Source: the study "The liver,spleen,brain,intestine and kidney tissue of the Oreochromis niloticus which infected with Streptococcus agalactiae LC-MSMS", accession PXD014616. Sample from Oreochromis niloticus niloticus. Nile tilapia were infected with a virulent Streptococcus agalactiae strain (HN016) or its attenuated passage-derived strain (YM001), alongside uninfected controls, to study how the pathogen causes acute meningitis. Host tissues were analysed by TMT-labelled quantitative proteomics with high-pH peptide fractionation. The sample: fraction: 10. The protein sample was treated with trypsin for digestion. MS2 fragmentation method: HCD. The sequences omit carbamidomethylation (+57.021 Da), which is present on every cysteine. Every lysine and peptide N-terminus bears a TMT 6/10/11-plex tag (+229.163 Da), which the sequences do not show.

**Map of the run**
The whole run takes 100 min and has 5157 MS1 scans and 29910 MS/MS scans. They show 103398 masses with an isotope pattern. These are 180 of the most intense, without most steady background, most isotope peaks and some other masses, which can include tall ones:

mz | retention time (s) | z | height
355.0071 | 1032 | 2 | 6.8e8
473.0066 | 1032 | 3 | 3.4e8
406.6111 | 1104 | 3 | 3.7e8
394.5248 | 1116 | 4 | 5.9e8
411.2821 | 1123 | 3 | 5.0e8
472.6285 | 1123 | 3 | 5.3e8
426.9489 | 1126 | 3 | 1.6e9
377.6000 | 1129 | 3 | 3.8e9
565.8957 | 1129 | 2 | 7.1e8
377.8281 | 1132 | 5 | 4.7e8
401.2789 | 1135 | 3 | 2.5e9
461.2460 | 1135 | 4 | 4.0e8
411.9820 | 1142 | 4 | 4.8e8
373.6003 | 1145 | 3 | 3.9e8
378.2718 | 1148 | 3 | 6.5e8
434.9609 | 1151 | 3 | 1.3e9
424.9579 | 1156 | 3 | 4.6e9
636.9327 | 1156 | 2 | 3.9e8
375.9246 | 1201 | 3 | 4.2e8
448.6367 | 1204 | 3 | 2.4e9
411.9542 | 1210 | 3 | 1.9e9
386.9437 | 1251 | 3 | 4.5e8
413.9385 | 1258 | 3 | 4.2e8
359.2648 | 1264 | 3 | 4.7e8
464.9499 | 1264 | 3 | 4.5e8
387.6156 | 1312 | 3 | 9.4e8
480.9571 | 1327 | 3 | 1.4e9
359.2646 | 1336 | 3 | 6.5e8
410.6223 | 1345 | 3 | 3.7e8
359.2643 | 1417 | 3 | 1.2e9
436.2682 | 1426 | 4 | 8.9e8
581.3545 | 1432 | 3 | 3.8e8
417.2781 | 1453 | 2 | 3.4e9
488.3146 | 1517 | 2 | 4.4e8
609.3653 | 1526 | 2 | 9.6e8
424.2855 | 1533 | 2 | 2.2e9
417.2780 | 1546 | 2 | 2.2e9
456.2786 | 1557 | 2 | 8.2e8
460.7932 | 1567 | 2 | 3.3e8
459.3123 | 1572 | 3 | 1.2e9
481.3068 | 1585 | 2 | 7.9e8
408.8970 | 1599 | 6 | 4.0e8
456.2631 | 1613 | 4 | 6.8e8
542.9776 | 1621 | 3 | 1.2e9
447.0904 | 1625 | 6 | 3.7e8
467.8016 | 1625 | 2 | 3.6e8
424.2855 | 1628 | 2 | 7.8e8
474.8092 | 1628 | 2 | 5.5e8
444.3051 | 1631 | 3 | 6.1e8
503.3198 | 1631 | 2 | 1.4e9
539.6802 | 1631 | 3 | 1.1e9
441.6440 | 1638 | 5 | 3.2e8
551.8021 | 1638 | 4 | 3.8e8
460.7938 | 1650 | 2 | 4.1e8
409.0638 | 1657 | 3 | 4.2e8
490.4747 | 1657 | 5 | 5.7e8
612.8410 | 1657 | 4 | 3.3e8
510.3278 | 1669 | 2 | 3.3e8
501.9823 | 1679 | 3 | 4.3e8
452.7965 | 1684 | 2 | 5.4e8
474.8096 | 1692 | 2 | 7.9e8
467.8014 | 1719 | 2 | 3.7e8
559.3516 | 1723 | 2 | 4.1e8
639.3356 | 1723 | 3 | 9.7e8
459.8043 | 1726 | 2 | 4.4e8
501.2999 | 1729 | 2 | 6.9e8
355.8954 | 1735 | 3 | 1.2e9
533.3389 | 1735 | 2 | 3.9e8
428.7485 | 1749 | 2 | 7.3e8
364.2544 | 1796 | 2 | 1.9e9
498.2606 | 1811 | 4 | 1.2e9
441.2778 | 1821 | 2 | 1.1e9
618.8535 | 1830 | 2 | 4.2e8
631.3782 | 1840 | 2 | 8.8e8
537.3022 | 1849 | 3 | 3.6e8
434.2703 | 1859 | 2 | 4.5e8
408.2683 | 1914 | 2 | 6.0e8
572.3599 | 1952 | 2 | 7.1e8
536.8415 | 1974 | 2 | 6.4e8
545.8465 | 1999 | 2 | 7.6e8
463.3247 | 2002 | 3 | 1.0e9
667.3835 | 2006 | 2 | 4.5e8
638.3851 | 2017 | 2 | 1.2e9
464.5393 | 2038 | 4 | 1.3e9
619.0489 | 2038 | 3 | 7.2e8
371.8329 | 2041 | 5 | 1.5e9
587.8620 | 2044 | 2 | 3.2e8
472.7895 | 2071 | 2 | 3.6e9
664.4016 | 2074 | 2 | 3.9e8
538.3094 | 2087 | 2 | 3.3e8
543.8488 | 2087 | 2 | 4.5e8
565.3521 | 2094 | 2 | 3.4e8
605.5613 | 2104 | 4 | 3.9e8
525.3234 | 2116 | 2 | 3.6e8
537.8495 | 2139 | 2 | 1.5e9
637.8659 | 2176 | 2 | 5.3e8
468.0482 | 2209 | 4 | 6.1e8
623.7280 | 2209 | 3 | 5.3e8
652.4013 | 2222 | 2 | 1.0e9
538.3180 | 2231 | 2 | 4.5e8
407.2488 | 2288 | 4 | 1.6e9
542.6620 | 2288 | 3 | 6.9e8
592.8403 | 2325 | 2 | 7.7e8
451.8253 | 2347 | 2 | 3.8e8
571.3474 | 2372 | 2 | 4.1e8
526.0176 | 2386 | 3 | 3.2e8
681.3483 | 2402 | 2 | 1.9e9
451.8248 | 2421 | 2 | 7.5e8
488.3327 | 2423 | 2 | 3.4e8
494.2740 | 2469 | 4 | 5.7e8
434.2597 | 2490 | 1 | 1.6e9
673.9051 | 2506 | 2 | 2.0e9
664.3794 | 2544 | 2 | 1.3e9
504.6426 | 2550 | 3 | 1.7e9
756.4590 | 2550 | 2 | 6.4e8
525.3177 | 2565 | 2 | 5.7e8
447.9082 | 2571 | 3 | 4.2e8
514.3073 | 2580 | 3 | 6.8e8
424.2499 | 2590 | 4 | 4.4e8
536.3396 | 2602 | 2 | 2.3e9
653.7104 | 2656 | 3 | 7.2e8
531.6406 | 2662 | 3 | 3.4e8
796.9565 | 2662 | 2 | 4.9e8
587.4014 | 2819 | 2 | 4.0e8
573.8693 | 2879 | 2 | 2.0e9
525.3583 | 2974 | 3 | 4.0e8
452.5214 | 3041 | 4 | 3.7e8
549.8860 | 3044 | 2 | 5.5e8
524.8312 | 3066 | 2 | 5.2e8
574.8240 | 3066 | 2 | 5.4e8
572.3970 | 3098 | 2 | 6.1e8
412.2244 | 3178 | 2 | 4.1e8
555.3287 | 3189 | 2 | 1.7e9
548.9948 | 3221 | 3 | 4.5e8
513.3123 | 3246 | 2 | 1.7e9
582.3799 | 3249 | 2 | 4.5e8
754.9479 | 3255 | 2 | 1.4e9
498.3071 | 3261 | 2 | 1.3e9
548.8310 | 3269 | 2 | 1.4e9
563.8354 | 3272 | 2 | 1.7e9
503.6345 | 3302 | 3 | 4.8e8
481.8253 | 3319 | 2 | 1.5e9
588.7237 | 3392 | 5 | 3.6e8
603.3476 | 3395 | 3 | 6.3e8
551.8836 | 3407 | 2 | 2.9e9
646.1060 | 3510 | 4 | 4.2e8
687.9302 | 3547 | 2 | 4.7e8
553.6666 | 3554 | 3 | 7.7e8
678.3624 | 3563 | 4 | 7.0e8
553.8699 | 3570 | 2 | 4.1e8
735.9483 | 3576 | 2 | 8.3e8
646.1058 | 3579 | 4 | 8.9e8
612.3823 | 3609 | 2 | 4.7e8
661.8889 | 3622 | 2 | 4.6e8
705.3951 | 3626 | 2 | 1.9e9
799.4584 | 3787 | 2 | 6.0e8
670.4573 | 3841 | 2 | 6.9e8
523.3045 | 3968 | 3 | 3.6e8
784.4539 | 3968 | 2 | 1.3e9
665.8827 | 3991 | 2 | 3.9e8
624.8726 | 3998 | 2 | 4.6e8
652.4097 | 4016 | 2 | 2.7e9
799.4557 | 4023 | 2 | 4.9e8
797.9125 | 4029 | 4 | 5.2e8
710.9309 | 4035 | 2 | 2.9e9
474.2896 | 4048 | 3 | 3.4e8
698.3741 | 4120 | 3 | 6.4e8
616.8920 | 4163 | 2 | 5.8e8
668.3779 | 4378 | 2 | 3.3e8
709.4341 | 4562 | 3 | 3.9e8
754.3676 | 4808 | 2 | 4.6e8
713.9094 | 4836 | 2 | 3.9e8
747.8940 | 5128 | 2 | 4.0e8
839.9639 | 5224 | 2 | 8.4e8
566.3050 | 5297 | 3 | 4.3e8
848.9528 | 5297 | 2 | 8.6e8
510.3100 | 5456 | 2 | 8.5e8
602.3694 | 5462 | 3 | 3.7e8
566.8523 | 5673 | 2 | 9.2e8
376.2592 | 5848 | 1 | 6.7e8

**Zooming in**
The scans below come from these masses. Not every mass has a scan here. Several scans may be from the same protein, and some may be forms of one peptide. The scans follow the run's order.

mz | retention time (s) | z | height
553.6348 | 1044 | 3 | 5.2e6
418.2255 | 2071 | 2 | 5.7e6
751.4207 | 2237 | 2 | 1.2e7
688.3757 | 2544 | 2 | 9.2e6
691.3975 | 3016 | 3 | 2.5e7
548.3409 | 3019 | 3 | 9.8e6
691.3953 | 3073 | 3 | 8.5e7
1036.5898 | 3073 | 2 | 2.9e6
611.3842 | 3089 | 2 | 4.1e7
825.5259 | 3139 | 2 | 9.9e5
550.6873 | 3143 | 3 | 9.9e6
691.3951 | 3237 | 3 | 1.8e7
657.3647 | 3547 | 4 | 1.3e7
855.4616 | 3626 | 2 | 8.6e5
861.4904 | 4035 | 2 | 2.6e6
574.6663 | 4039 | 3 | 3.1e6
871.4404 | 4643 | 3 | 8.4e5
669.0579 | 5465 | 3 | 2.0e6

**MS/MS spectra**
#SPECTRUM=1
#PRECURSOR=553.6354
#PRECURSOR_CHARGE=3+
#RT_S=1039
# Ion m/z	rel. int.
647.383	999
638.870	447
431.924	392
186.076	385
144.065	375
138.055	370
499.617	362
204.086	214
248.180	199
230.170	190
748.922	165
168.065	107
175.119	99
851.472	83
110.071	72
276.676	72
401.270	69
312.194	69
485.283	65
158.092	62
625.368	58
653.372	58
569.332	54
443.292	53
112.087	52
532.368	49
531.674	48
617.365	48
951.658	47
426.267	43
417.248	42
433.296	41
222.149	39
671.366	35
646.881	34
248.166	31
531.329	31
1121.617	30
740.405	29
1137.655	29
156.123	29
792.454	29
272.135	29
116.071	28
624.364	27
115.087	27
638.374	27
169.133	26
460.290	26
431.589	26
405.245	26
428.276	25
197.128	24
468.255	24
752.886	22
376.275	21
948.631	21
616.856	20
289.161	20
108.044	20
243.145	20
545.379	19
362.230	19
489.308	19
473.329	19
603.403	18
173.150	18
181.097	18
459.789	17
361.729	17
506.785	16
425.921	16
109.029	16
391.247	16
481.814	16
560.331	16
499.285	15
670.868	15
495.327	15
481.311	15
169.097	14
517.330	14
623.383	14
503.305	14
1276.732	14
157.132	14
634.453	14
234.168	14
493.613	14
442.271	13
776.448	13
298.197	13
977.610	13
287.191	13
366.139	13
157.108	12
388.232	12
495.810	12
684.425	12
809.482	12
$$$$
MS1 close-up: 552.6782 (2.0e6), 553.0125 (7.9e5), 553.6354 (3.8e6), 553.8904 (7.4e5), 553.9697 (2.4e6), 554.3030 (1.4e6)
Peptide: GRPT(+365.13)PAPVGGR, probability 90%
From: Fibrinogen beta chain (fgb, I3K9D6)
Interpreted peaks:
647.383  Y0^2+
431.924  Y0^3+
186.076  HexNAc-H2O oxonium
144.065  HexNAc fragment oxonium
138.055  HexNAc fragment oxonium
499.617  Y1^3+
204.086  HexNAc oxonium
230.170  intact tag
748.922  Y1^2+
168.065  HexNAc-2H2O oxonium
175.119  y1
851.472  y9
312.194  b4-H2O^2+
485.283  y5
158.092  y1-NH3
653.372  y7
443.292  b2
112.087  Imm-R-NH3
426.267  b2-NH3
222.149  b2^2+
792.454  b6-NH3
272.135  y3-NH3
624.364  b4-NH3
169.133  PV-CO internal
405.245  b6^2+
197.128  PV internal
468.255  y5-NH3
289.161  y3
243.145  y5^2+
560.331  b10^2+
169.097  PA internal
623.383  b4-H2O
503.305  b8^2+
287.191  b1
366.139  HexHexNAc oxonium
157.108  y1-H2O
388.232  y4
809.482  b6

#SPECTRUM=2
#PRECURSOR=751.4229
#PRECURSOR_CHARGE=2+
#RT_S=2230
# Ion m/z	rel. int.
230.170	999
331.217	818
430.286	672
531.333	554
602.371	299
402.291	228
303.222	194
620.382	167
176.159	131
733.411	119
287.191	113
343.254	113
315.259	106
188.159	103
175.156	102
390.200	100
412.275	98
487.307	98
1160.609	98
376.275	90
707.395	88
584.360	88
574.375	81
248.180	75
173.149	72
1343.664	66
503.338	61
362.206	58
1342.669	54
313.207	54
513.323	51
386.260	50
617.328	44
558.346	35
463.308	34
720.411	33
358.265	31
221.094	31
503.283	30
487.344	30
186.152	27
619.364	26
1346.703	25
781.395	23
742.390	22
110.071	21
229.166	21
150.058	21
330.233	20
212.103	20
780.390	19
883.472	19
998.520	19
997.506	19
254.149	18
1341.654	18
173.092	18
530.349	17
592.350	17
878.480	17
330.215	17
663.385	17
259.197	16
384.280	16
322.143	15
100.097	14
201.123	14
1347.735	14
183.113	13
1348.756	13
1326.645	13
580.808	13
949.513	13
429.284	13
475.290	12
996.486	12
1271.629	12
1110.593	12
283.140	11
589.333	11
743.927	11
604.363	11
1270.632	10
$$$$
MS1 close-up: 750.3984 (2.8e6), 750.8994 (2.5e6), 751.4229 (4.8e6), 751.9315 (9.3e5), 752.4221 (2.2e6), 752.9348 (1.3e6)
Peptide: none found

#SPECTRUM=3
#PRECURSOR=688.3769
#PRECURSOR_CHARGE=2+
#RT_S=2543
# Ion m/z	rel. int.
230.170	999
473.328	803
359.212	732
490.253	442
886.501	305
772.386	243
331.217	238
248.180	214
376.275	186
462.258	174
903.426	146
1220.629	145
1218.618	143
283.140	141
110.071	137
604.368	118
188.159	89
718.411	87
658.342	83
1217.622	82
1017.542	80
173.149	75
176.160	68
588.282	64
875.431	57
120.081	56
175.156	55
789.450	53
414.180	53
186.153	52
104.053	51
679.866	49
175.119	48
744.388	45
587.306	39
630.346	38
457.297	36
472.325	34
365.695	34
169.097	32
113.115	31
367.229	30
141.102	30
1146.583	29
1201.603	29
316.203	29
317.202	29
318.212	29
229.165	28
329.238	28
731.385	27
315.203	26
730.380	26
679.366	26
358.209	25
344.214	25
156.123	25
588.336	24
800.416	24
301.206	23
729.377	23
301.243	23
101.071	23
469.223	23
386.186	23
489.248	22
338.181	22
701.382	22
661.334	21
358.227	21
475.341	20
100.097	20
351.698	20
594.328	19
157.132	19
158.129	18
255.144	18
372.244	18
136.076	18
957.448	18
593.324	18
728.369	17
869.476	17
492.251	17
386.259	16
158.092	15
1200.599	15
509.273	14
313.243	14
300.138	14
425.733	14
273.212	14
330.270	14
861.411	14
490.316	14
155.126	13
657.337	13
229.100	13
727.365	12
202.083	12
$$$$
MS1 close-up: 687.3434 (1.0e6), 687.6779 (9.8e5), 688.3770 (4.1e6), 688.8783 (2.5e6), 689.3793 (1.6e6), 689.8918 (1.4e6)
Peptide: EMPANMPK, probability 99%
From: Decorin (DCN, A0A669E6N4)
Interpreted peaks:
230.170  intact tag
473.328  y2
359.212  b1
490.253  b2
886.501  y6
772.386  b5
331.217  a1
376.275  y1
462.258  a2
903.426  b6
283.140  PAN internal
604.368  y3
718.411  y4
658.342  b4
1017.542  y7
875.431  a6
789.450  y5
414.180  MPAN internal
104.053  Imm-M
679.866  precursor-NH3^2+
744.388  a5
587.306  b3
630.346  a4
169.097  PA internal
141.102  PA-CO internal
679.366  precursor-H2O^2+
701.382  y4-NH3
869.476  y6-NH3
509.273  y7^2+
300.138  MPA internal
229.100  MP internal

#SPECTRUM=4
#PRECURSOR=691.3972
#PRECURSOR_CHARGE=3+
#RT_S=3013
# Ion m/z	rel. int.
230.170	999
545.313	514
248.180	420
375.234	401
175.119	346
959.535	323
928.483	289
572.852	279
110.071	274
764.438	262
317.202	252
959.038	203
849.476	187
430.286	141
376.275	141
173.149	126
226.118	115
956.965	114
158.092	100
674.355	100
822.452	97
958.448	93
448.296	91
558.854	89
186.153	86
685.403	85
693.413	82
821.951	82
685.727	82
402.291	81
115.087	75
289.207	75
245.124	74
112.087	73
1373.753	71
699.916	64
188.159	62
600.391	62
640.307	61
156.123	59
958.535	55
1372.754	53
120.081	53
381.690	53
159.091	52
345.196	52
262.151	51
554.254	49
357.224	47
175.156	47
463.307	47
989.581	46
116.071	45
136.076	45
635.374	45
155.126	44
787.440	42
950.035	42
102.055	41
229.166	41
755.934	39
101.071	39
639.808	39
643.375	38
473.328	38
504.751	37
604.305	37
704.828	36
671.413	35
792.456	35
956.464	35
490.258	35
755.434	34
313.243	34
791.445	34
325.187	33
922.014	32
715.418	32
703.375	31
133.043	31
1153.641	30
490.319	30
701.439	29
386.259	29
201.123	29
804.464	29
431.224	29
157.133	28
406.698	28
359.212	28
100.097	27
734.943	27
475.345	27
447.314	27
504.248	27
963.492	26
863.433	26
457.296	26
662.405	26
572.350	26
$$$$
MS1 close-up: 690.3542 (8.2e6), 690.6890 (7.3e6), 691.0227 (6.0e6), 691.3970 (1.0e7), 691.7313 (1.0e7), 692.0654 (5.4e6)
Peptide: SIN(+0.98)ELKPQVNDLSR, probability 99%
From: Fibrinogen beta chain (fgb, I3K9D6)
Interpreted peaks:
230.170  intact tag
545.313  b3
375.234  y3
175.119  y1
928.483  y8
572.852  b6^2+
764.438  y11^2+
317.202  b1
849.476  b11^2+
430.286  b2
226.118  PQ internal
158.092  y1-NH3
674.355  b4
822.452  y12^2+ isotope
685.403  b8^2+
821.951  y12^2+
685.727  precursor-NH3^3+
402.291  a2
289.207  a1
245.124  y2-NH3
112.087  Imm-R-NH3
699.916  y10^2+
600.391  ELK internal
262.151  y2
554.254  PQVND internal
357.224  y3-H2O
787.440  b5
102.055  Imm-E
755.934  y11-H2O^2+ isotope
101.071  Imm-Q
643.375  y9^2+
604.305  y5
490.258  y4
755.434  y11-H2O^2+
325.187  PQV internal
715.418  N(+0.98)ELK internal
703.375  y6
201.123  LS internal
734.943  b9^2+

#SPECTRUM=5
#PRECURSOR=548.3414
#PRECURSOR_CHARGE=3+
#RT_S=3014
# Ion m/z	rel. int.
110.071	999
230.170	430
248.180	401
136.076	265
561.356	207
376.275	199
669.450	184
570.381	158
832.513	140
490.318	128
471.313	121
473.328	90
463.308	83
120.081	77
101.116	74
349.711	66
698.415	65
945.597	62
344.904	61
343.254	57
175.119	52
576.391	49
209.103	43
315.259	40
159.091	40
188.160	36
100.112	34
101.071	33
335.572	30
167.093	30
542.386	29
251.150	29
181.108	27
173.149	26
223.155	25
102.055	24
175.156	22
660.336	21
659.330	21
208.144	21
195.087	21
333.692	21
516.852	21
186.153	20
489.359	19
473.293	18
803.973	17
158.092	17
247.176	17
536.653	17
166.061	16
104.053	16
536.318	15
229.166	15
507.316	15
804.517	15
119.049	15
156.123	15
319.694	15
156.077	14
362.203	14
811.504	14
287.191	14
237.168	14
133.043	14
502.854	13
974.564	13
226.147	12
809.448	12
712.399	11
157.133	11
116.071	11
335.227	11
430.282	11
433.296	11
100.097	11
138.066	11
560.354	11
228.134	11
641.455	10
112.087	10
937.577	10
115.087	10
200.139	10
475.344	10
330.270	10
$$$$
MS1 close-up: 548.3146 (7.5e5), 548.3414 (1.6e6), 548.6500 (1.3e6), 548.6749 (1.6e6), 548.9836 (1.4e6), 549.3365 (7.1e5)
Peptide: IQVVYLHANK, probability 99%
From: Decorin (DCN, A0A669E6N4)
Interpreted peaks:
110.071  Imm-H
230.170  intact tag
136.076  Imm-Y
561.356  y3
376.275  y1
669.450  b4
570.381  b3
832.513  b5
490.318  y2
471.313  b2
349.711  y4^2+
698.415  y4
945.597  b6
343.254  b1
209.103  HA internal
315.259  a1
101.071  Imm-Q
542.386  a3
251.150  LH internal
181.108  HA-CO internal
223.155  LH-CO internal
473.293  y2-NH3
804.517  a5
811.504  y5
974.564  y6
228.134  QV internal
641.455  a4
200.139  QV-CO internal

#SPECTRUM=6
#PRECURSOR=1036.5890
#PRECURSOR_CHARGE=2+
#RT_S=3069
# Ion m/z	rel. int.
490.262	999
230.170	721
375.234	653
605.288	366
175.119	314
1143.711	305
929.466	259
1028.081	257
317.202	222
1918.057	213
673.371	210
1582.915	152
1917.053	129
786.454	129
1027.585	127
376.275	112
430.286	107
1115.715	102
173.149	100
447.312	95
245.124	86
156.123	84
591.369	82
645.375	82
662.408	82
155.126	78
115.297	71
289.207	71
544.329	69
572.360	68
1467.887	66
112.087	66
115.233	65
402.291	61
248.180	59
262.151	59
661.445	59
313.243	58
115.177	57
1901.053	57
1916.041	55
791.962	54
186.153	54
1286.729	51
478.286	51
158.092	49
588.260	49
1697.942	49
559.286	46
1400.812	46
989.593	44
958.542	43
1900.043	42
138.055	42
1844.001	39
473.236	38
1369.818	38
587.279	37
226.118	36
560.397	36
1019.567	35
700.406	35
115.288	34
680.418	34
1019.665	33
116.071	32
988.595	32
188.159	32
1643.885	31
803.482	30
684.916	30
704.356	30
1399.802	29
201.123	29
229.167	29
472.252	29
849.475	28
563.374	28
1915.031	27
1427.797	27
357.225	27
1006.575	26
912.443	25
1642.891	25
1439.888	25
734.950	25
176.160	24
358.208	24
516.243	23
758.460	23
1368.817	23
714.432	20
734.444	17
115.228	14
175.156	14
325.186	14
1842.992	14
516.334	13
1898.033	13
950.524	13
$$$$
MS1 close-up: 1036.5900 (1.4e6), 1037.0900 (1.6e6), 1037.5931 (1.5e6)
The same neutral mass as scan 4, in a different charge state. A modification may sit on another residue here, which would move the fragments between the two sites. Recurring here: that scan's b1, b2, b11^2+, y1, y2, y3 and y4.
Peptide: SINELKPQVN(+0.98)DLSR, probability 99%
From: Fibrinogen beta chain (fgb, I3K9D6)
Interpreted peaks:
490.262  y4
230.170  intact tag
375.234  y3
605.288  y5
175.119  y1
1143.711  b6
929.466  y8
1028.081  precursor-NH3^2+
317.202  b1
673.371  b4
1582.915  b10
786.454  b5
1027.585  precursor-H2O^2+
430.286  b2
1115.715  a6
245.124  y2-NH3
645.375  a4
289.207  a1
544.329  b3
1467.887  b9
112.087  Imm-R-NH3
402.291  a2
262.151  y2
791.962  b10^2+
1286.729  y9
158.092  y1-NH3
588.260  y5-NH3
1697.942  b11
1400.812  y10 isotope
473.236  y4-NH3
1369.818  b8 isotope
587.279  y5-H2O
226.118  PQ internal
700.406  y10^2+
1643.885  y12 isotope
684.916  b8^2+
704.356  y6
1399.802  y10
201.123  LS internal
472.252  y4-H2O
849.475  b11^2+
357.225  y3-H2O
912.443  y8-NH3
1642.891  y12
1439.888  a9
734.950  b9^2+ isotope
358.208  y3-NH3
758.460  a5
1368.817  b8
714.432  NELK internal
734.444  b9^2+
325.186  PQV internal
516.334  a3

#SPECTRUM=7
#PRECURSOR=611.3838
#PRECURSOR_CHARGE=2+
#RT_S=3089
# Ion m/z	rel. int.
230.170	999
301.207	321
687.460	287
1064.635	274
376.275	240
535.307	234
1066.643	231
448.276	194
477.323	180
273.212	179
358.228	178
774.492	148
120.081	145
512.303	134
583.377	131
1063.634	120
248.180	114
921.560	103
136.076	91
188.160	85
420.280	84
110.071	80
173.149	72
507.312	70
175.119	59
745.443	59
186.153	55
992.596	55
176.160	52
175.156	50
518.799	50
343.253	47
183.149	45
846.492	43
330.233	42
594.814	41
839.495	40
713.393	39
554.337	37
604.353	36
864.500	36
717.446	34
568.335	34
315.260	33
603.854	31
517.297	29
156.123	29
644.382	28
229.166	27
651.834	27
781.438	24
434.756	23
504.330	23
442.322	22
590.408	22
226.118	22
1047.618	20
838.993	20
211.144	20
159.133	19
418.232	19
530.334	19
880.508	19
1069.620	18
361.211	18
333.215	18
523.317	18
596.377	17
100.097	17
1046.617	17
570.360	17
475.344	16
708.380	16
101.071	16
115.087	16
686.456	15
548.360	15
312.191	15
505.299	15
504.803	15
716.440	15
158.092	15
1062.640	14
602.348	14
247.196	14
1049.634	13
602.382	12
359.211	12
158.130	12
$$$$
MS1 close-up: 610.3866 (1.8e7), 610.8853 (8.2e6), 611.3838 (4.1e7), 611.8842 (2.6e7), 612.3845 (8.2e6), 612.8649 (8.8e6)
Peptide: AFSPLTK, probability 99%
From: Decorin (DCN, A0A669E6N4)
Interpreted peaks:
230.170  intact tag
301.207  b1
687.460  y4
376.275  y1
535.307  b3
448.276  b2
477.323  y2
273.212  a1
774.492  y5
120.081  Imm-F
921.560  y6
420.280  a2
507.312  a3
745.443  b5
846.492  b6
717.446  a5
517.297  b3-H2O
590.408  y3
312.191  PLT internal
602.382  precursor-H2O^2+

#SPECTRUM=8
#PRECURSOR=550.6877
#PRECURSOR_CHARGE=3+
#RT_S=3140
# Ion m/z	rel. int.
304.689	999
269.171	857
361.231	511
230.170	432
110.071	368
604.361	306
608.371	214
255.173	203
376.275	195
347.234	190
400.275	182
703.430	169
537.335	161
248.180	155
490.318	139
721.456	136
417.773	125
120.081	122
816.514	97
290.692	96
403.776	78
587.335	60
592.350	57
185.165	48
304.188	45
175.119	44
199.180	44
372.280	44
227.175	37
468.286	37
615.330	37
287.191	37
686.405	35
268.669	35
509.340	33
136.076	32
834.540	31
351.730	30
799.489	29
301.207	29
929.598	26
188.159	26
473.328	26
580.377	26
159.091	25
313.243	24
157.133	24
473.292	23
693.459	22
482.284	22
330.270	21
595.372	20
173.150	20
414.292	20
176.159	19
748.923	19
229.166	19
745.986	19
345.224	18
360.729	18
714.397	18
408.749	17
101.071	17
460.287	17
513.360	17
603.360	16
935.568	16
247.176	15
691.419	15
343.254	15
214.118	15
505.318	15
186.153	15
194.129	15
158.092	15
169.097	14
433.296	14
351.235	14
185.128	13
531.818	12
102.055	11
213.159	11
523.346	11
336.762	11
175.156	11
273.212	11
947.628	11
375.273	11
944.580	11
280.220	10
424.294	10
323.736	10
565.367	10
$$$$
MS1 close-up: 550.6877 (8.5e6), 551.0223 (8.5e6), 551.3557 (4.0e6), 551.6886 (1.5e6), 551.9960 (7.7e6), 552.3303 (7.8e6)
Peptide: GLHALILVNNK, probability 99%
From: Decorin (DCN, A0A669E6N4)
Interpreted peaks:
304.689  b4^2+
269.171  b3^2+
361.231  b5^2+
230.170  intact tag
110.071  Imm-H
604.361  y3
608.371  b4
376.275  y1
400.275  b2
703.430  y4
537.335  b3
490.318  y2
721.456  b5
417.773  b6^2+
816.514  y5
587.335  y3-NH3
185.165  LV-CO internal
199.180  LI-CO internal
372.280  a2
227.175  LI internal
287.191  b1
686.405  y4-NH3
509.340  a3
834.540  b6
799.489  y5-NH3
929.598  y6
580.377  a4
157.133  AL-CO internal
473.292  y2-NH3
693.459  a5
214.118  VN internal
185.128  AL internal
213.159  LV internal
947.628  b7

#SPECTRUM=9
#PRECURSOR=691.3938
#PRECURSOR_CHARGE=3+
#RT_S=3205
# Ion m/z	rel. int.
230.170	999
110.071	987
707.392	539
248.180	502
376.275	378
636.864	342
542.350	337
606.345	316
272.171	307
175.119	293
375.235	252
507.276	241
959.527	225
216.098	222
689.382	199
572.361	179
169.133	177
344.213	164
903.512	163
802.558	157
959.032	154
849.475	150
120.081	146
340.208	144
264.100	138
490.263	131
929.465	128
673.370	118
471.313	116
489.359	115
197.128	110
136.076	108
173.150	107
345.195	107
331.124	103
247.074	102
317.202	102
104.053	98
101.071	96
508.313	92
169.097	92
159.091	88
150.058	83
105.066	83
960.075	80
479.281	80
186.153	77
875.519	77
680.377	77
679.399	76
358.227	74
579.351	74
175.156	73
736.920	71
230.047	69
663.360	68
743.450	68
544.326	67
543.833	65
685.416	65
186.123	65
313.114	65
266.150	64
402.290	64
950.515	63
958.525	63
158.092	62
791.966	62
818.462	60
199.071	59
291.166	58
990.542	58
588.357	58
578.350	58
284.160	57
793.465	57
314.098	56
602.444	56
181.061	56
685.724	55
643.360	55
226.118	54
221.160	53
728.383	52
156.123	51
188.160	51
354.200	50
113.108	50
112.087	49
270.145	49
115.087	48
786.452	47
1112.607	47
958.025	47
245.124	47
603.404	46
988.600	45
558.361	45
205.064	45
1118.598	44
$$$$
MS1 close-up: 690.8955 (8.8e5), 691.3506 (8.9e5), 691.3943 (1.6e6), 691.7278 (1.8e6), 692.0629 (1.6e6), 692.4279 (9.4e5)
Same neutral mass as scan 6, in a different charge state, but 2 min later. Recurring here: that scan's b4, b5, b10^2+, b11^2+, y1, y3, y4 and y8.
Peptide: SINELKPQVN(+0.98)DLSR, probability 75%; alternatively SINELKPQ(+0.98)VNDLSR, probability 10%
Localization is not certain.
From: Fibrinogen beta chain (fgb, I3K9D6)
Interpreted peaks, taking the likeliest candidate:
230.170  intact tag
175.119  y1
375.235  y3
572.361  b6^2+
849.475  b11^2+
490.263  y4
929.465  y8
673.370  b4
317.202  b1
101.071  Imm-Q
544.326  b3
402.290  a2
158.092  y1-NH3
791.966  b10^2+
685.724  precursor-NH3^3+
112.087  Imm-R-NH3
786.452  b5
245.124  y2-NH3

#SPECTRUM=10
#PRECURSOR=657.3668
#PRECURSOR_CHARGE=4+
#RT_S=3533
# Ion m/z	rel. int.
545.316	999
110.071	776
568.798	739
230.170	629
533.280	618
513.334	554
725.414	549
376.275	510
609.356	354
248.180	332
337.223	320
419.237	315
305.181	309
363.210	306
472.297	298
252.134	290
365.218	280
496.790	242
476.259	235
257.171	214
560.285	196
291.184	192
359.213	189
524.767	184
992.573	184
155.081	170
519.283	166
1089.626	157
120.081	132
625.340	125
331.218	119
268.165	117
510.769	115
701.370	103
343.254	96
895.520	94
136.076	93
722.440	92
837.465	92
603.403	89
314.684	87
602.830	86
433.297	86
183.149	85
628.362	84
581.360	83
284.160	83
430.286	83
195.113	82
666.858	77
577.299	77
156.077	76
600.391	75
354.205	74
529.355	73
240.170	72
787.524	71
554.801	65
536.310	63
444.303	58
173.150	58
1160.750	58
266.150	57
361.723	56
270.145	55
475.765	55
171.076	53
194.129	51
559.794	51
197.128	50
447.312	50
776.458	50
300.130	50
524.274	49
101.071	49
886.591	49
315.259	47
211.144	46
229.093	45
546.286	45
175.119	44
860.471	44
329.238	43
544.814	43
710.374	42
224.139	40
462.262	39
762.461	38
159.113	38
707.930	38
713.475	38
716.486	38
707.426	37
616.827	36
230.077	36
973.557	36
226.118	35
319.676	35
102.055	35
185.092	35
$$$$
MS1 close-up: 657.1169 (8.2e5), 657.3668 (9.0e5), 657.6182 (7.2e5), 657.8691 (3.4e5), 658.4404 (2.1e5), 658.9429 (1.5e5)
Peptide: ELHLDNNALTSVPPGLPDHK at M+1, probability 99%
From: Decorin (DCN, A0A669E6N4)
Interpreted peaks:
545.316  y8^2+
110.071  Imm-H
568.798  b8^2+
230.170  intact tag
533.280  b7^2+
513.334  y2
725.414  y4
376.275  y1
609.356  b3
419.237  b5^2+
305.181  b3^2+
363.210  y4^2+
472.297  b2
252.134  PPG internal
365.218  PPGL internal
496.790  y7^2+
476.259  b6^2+
257.171  y2^2+
560.285  b8-NH3^2+
359.213  b1
524.767  b7-NH3^2+
992.573  y7
155.081  PG internal
1089.626  y8
625.340  b9^2+
331.218  a1
268.165  PGL internal
895.520  y6
722.440  b4
837.465  b5
314.684  y3^2+
183.149  LP-CO internal
628.362  y3
581.360  a3
284.160  SVP internal
195.113  PP internal
666.858  b10-H2O^2+
577.299  PPGLPD internal
354.205  y4-H2O^2+
536.310  y8-H2O^2+
444.303  a2
266.150  SVP-H2O internal
361.723  b4^2+
559.794  b8-H2O^2+
197.128  VP internal
300.130  NNA internal
524.274  b7-H2O^2+
211.144  LP internal
229.093  NN internal
710.374  b11-H2O^2+
616.827  b9-NH3^2+
230.077  DN internal
102.055  Imm-E

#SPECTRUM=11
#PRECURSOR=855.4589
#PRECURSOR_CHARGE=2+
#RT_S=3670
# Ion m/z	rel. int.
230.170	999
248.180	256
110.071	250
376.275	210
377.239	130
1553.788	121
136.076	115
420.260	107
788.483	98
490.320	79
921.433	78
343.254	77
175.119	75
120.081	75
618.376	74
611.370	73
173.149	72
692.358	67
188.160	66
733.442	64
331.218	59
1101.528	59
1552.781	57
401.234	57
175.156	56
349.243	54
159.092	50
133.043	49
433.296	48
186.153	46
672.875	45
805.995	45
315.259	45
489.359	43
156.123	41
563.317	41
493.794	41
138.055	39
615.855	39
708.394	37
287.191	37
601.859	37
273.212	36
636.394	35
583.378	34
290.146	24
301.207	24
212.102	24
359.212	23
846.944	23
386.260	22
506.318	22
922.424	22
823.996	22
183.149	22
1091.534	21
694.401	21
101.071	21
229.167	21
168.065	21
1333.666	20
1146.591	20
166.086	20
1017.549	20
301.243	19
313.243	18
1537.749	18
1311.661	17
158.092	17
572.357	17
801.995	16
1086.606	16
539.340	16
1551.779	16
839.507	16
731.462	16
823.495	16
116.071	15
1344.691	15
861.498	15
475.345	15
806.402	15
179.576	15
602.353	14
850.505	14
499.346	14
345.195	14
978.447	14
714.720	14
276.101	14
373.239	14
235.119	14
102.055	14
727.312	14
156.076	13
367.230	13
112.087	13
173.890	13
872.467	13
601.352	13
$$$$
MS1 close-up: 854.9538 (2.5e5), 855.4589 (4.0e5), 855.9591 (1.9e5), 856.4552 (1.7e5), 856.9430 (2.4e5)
Peptide: FWENDGIQGGK at M+1, probability 99%
From: Amine oxidase (LOC100703315, I3KDE9)
Interpreted peaks:
230.170  intact tag
376.275  y1
377.239  b1
788.483  y6
490.320  y3
921.433  b5
120.081  Imm-F
618.376  y4
692.358  b3
349.243  a1
159.092  Imm-W
433.296  y2
563.317  b2
1091.534  b7
101.071  Imm-Q
1146.591  y9
1017.549  y8
731.462  y5
806.402  b4
602.353  y4-NH3 isotope
978.447  b6
102.055  Imm-E
601.352  y4-NH3

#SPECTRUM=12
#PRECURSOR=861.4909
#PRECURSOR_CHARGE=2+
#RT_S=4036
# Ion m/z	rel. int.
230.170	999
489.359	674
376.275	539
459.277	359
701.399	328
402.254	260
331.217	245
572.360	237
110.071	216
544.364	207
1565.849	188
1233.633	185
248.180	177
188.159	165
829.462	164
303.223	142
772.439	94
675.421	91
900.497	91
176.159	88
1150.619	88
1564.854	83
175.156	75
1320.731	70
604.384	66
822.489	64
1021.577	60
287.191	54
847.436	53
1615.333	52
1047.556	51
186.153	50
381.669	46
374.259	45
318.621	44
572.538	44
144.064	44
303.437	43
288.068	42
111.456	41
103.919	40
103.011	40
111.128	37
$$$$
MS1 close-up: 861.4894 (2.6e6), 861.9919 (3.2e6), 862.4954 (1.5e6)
Peptide: TAGIEAGAFADLK, probability 99%
From: Decorin (DCN, A0A669E6N4)
Interpreted peaks:
230.170  intact tag
489.359  y2
376.275  y1
459.277  b3
701.399  b5
402.254  b2
331.217  b1
572.360  b4
544.364  a4
1233.633  b11
829.462  b7
303.223  a1
772.439  b6
675.421  y4
900.497  b8
1150.619  y9
1320.731  y11
604.384  y3
822.489  y5
1021.577  y8
1047.556  b9
374.259  a2

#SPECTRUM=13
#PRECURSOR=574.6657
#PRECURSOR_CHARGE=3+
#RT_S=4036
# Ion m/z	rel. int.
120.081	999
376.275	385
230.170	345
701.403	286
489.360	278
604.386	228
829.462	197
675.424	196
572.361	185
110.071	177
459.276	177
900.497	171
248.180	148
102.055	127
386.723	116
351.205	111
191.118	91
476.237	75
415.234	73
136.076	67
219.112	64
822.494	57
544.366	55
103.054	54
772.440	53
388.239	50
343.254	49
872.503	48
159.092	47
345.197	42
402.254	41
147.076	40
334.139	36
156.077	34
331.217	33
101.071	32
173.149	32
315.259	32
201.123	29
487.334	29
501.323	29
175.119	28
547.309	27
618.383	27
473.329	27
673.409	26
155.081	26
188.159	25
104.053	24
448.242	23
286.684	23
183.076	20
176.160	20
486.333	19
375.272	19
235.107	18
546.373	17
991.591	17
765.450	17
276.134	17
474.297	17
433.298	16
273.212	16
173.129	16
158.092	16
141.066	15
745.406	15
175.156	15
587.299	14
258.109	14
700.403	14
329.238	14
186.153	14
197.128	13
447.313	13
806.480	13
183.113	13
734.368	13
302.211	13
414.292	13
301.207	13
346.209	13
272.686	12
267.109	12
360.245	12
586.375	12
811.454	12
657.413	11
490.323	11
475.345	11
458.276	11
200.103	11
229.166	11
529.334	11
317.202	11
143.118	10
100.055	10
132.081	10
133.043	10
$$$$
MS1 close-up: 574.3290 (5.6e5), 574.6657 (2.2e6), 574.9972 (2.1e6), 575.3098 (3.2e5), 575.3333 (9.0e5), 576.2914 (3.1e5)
The same neutral mass as scan 12, in a different charge state and at about the same time. Recurring here: scan 12's b6, b7, b8, y1, y2, y3, y4 and y5.
Peptide: TAGIEAGAFADLK, probability 99%
From: Decorin (DCN, A0A669E6N4)
Interpreted peaks:
120.081  Imm-F
376.275  y1
230.170  intact tag
701.403  b5
489.360  y2
604.386  y3
829.462  b7
675.424  y4
572.361  b4
459.276  b3
900.497  b8
102.055  Imm-E
191.118  AF-CO internal
219.112  AF internal
822.494  y5
544.366  a4
772.440  b6
872.503  a8
402.254  b2
334.139  FAD internal
331.217  b1
673.409  a5
276.134  GAF internal
258.109  EAG internal
586.375  y3-H2O
811.454  b7-H2O
657.413  y4-H2O
200.103  AGA internal

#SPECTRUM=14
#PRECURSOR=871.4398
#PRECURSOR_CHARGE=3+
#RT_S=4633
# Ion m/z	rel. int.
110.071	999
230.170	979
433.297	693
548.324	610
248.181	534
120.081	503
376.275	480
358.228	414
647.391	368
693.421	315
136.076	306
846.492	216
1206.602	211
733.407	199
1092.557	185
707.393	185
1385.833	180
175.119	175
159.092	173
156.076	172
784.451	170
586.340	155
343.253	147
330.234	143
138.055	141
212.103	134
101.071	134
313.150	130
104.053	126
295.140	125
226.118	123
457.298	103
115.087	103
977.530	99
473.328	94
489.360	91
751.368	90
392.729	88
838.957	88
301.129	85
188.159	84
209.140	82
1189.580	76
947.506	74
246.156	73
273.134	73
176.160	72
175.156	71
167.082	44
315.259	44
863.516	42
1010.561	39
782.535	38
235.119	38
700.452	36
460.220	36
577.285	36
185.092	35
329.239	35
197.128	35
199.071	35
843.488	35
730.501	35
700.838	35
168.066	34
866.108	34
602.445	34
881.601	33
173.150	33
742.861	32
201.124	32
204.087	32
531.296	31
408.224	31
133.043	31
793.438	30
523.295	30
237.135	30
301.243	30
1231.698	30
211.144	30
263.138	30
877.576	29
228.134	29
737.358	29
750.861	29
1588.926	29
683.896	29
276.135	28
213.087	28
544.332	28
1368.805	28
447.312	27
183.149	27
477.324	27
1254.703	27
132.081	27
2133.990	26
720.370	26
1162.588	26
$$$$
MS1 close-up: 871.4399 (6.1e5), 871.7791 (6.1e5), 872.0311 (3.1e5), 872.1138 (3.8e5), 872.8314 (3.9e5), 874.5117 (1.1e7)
Peptide: LNEFIMDNPNTFYHVN(+0.98)GK, probability 99%
From: Amine oxidase (LOC100703315, I3KDE9)
Interpreted peaks:
110.071  Imm-H
230.170  intact tag
433.297  y2
548.324  y3
120.081  Imm-F
376.275  y1
647.391  y4
136.076  Imm-Y
846.492  b5
1206.602  b8
733.407  b4
1092.557  b7
784.451  y5
586.340  b3
343.253  b1
212.103  NP internal
313.150  PNT internal
104.053  Imm-M
295.140  PNT-H2O internal
457.298  b2
977.530  b6
392.729  y5^2+
301.129  YH internal
209.140  HV-CO internal
1189.580  b8-NH3
947.506  y6
273.134  YH-CO internal
315.259  a1
460.220  PNTF internal
531.296  y3-NH3
237.135  HV internal

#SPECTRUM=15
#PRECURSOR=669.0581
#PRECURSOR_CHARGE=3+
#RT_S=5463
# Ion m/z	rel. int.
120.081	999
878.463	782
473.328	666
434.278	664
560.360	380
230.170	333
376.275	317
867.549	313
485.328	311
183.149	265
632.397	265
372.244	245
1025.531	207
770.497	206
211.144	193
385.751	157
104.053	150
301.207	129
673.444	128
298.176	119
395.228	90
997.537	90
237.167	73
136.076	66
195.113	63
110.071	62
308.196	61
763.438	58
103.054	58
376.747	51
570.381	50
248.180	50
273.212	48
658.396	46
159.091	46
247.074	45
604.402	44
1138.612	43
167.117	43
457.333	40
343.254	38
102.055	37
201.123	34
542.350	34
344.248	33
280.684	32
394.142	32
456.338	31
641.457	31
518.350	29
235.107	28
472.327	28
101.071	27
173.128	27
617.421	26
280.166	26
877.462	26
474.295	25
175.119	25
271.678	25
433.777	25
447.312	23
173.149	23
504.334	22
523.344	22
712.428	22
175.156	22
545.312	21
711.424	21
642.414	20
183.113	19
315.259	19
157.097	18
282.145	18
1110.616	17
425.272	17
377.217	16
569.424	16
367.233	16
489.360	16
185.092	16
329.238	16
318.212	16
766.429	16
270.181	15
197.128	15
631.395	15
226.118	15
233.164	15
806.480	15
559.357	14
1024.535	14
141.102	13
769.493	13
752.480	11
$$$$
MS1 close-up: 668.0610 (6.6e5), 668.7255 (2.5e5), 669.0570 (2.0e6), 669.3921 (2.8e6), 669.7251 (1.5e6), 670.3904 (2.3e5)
Peptide: AALFMDFIPPLSPK, probability 99%
From: Amine oxidase (LOC100703315, I3KDE9)
Interpreted peaks:
120.081  Imm-F
878.463  b6
473.328  y2
434.278  y6^2+
560.360  y3
230.170  intact tag
376.275  y1
867.549  y6
485.328  b3
183.149  IP-CO internal
632.397  b4
372.244  b2
1025.531  b7
770.497  y5
211.144  IP internal
385.751  y5^2+
104.053  Imm-M
301.207  b1
673.444  y4
298.176  PLS internal
395.228  PPLS internal
997.537  a7
237.167  y2^2+
195.113  PP internal
308.196  IPP internal
763.438  b5
376.747  y5-H2O^2+
273.212  a1
247.074  MD internal
604.402  a4
1138.612  b8
167.117  PP-CO internal
457.333  a3
201.123  LS internal
542.350  y3-H2O
344.248  a2
280.684  y3^2+
394.142  FMD internal
173.128  LS-CO internal
280.166  PLS-H2O internal
271.678  y3-H2O^2+
545.312  y12^3+
183.113  LS-H2O internal
157.097  SP-CO internal
1110.616  a8
425.272  y6-H2O^2+
185.092  SP internal
752.480  y5-H2O

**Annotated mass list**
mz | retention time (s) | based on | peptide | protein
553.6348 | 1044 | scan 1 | GRPT(+365.13)PAPVGGR | fgb
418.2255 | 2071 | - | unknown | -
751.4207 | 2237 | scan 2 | unknown | -
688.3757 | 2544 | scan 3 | EMPANMPK | DCN
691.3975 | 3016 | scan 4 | SIN(+0.98)ELKPQVNDLSR | fgb
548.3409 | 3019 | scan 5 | IQVVYLHANK | DCN
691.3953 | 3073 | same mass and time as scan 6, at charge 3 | SINELKPQVN(+0.98)DLSR | fgb
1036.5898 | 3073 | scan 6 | SINELKPQVN(+0.98)DLSR | fgb
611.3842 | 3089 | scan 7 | AFSPLTK | DCN
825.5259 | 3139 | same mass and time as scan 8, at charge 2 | GLHALILVNNK | DCN
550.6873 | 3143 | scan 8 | GLHALILVNNK | DCN
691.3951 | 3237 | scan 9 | SINELKPQVN(+0.98)DLSR (site uncertain) | fgb
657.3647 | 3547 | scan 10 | ELHLDNNALTSVPPGLPDHK at M+1 | DCN
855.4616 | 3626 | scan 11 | FWENDGIQGGK at M+1 | Amine oxidase (I3KDE9)
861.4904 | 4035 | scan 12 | TAGIEAGAFADLK | DCN
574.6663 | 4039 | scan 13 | TAGIEAGAFADLK | DCN
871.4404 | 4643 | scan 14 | LNEFIMDNPNTFYHVN(+0.98)GK | Amine oxidase (I3KDE9)
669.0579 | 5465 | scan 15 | AALFMDFIPPLSPK | Amine oxidase (I3KDE9)

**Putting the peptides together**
- Scans 1, 4, 6 and 9: 2 peptides of Fibrinogen beta chain (fgb, I3K9D6). These scans cover residues 93-103 and 148-161 of its 512 residues.
- Scans 3, 5, 7, 8, 10, 12 and 13: 6 peptides of Decorin (DCN, A0A669E6N4). These scans cover residues 104-114, 122-128, 141-148, 186-198, 271-290 and 292-301 of its 359 residues.
- Scans 11, 14 and 15: 3 peptides of Amine oxidase (LOC100703315, I3KDE9). These scans cover residues 134-151, 324-337 and 361-371 of its 525 residues.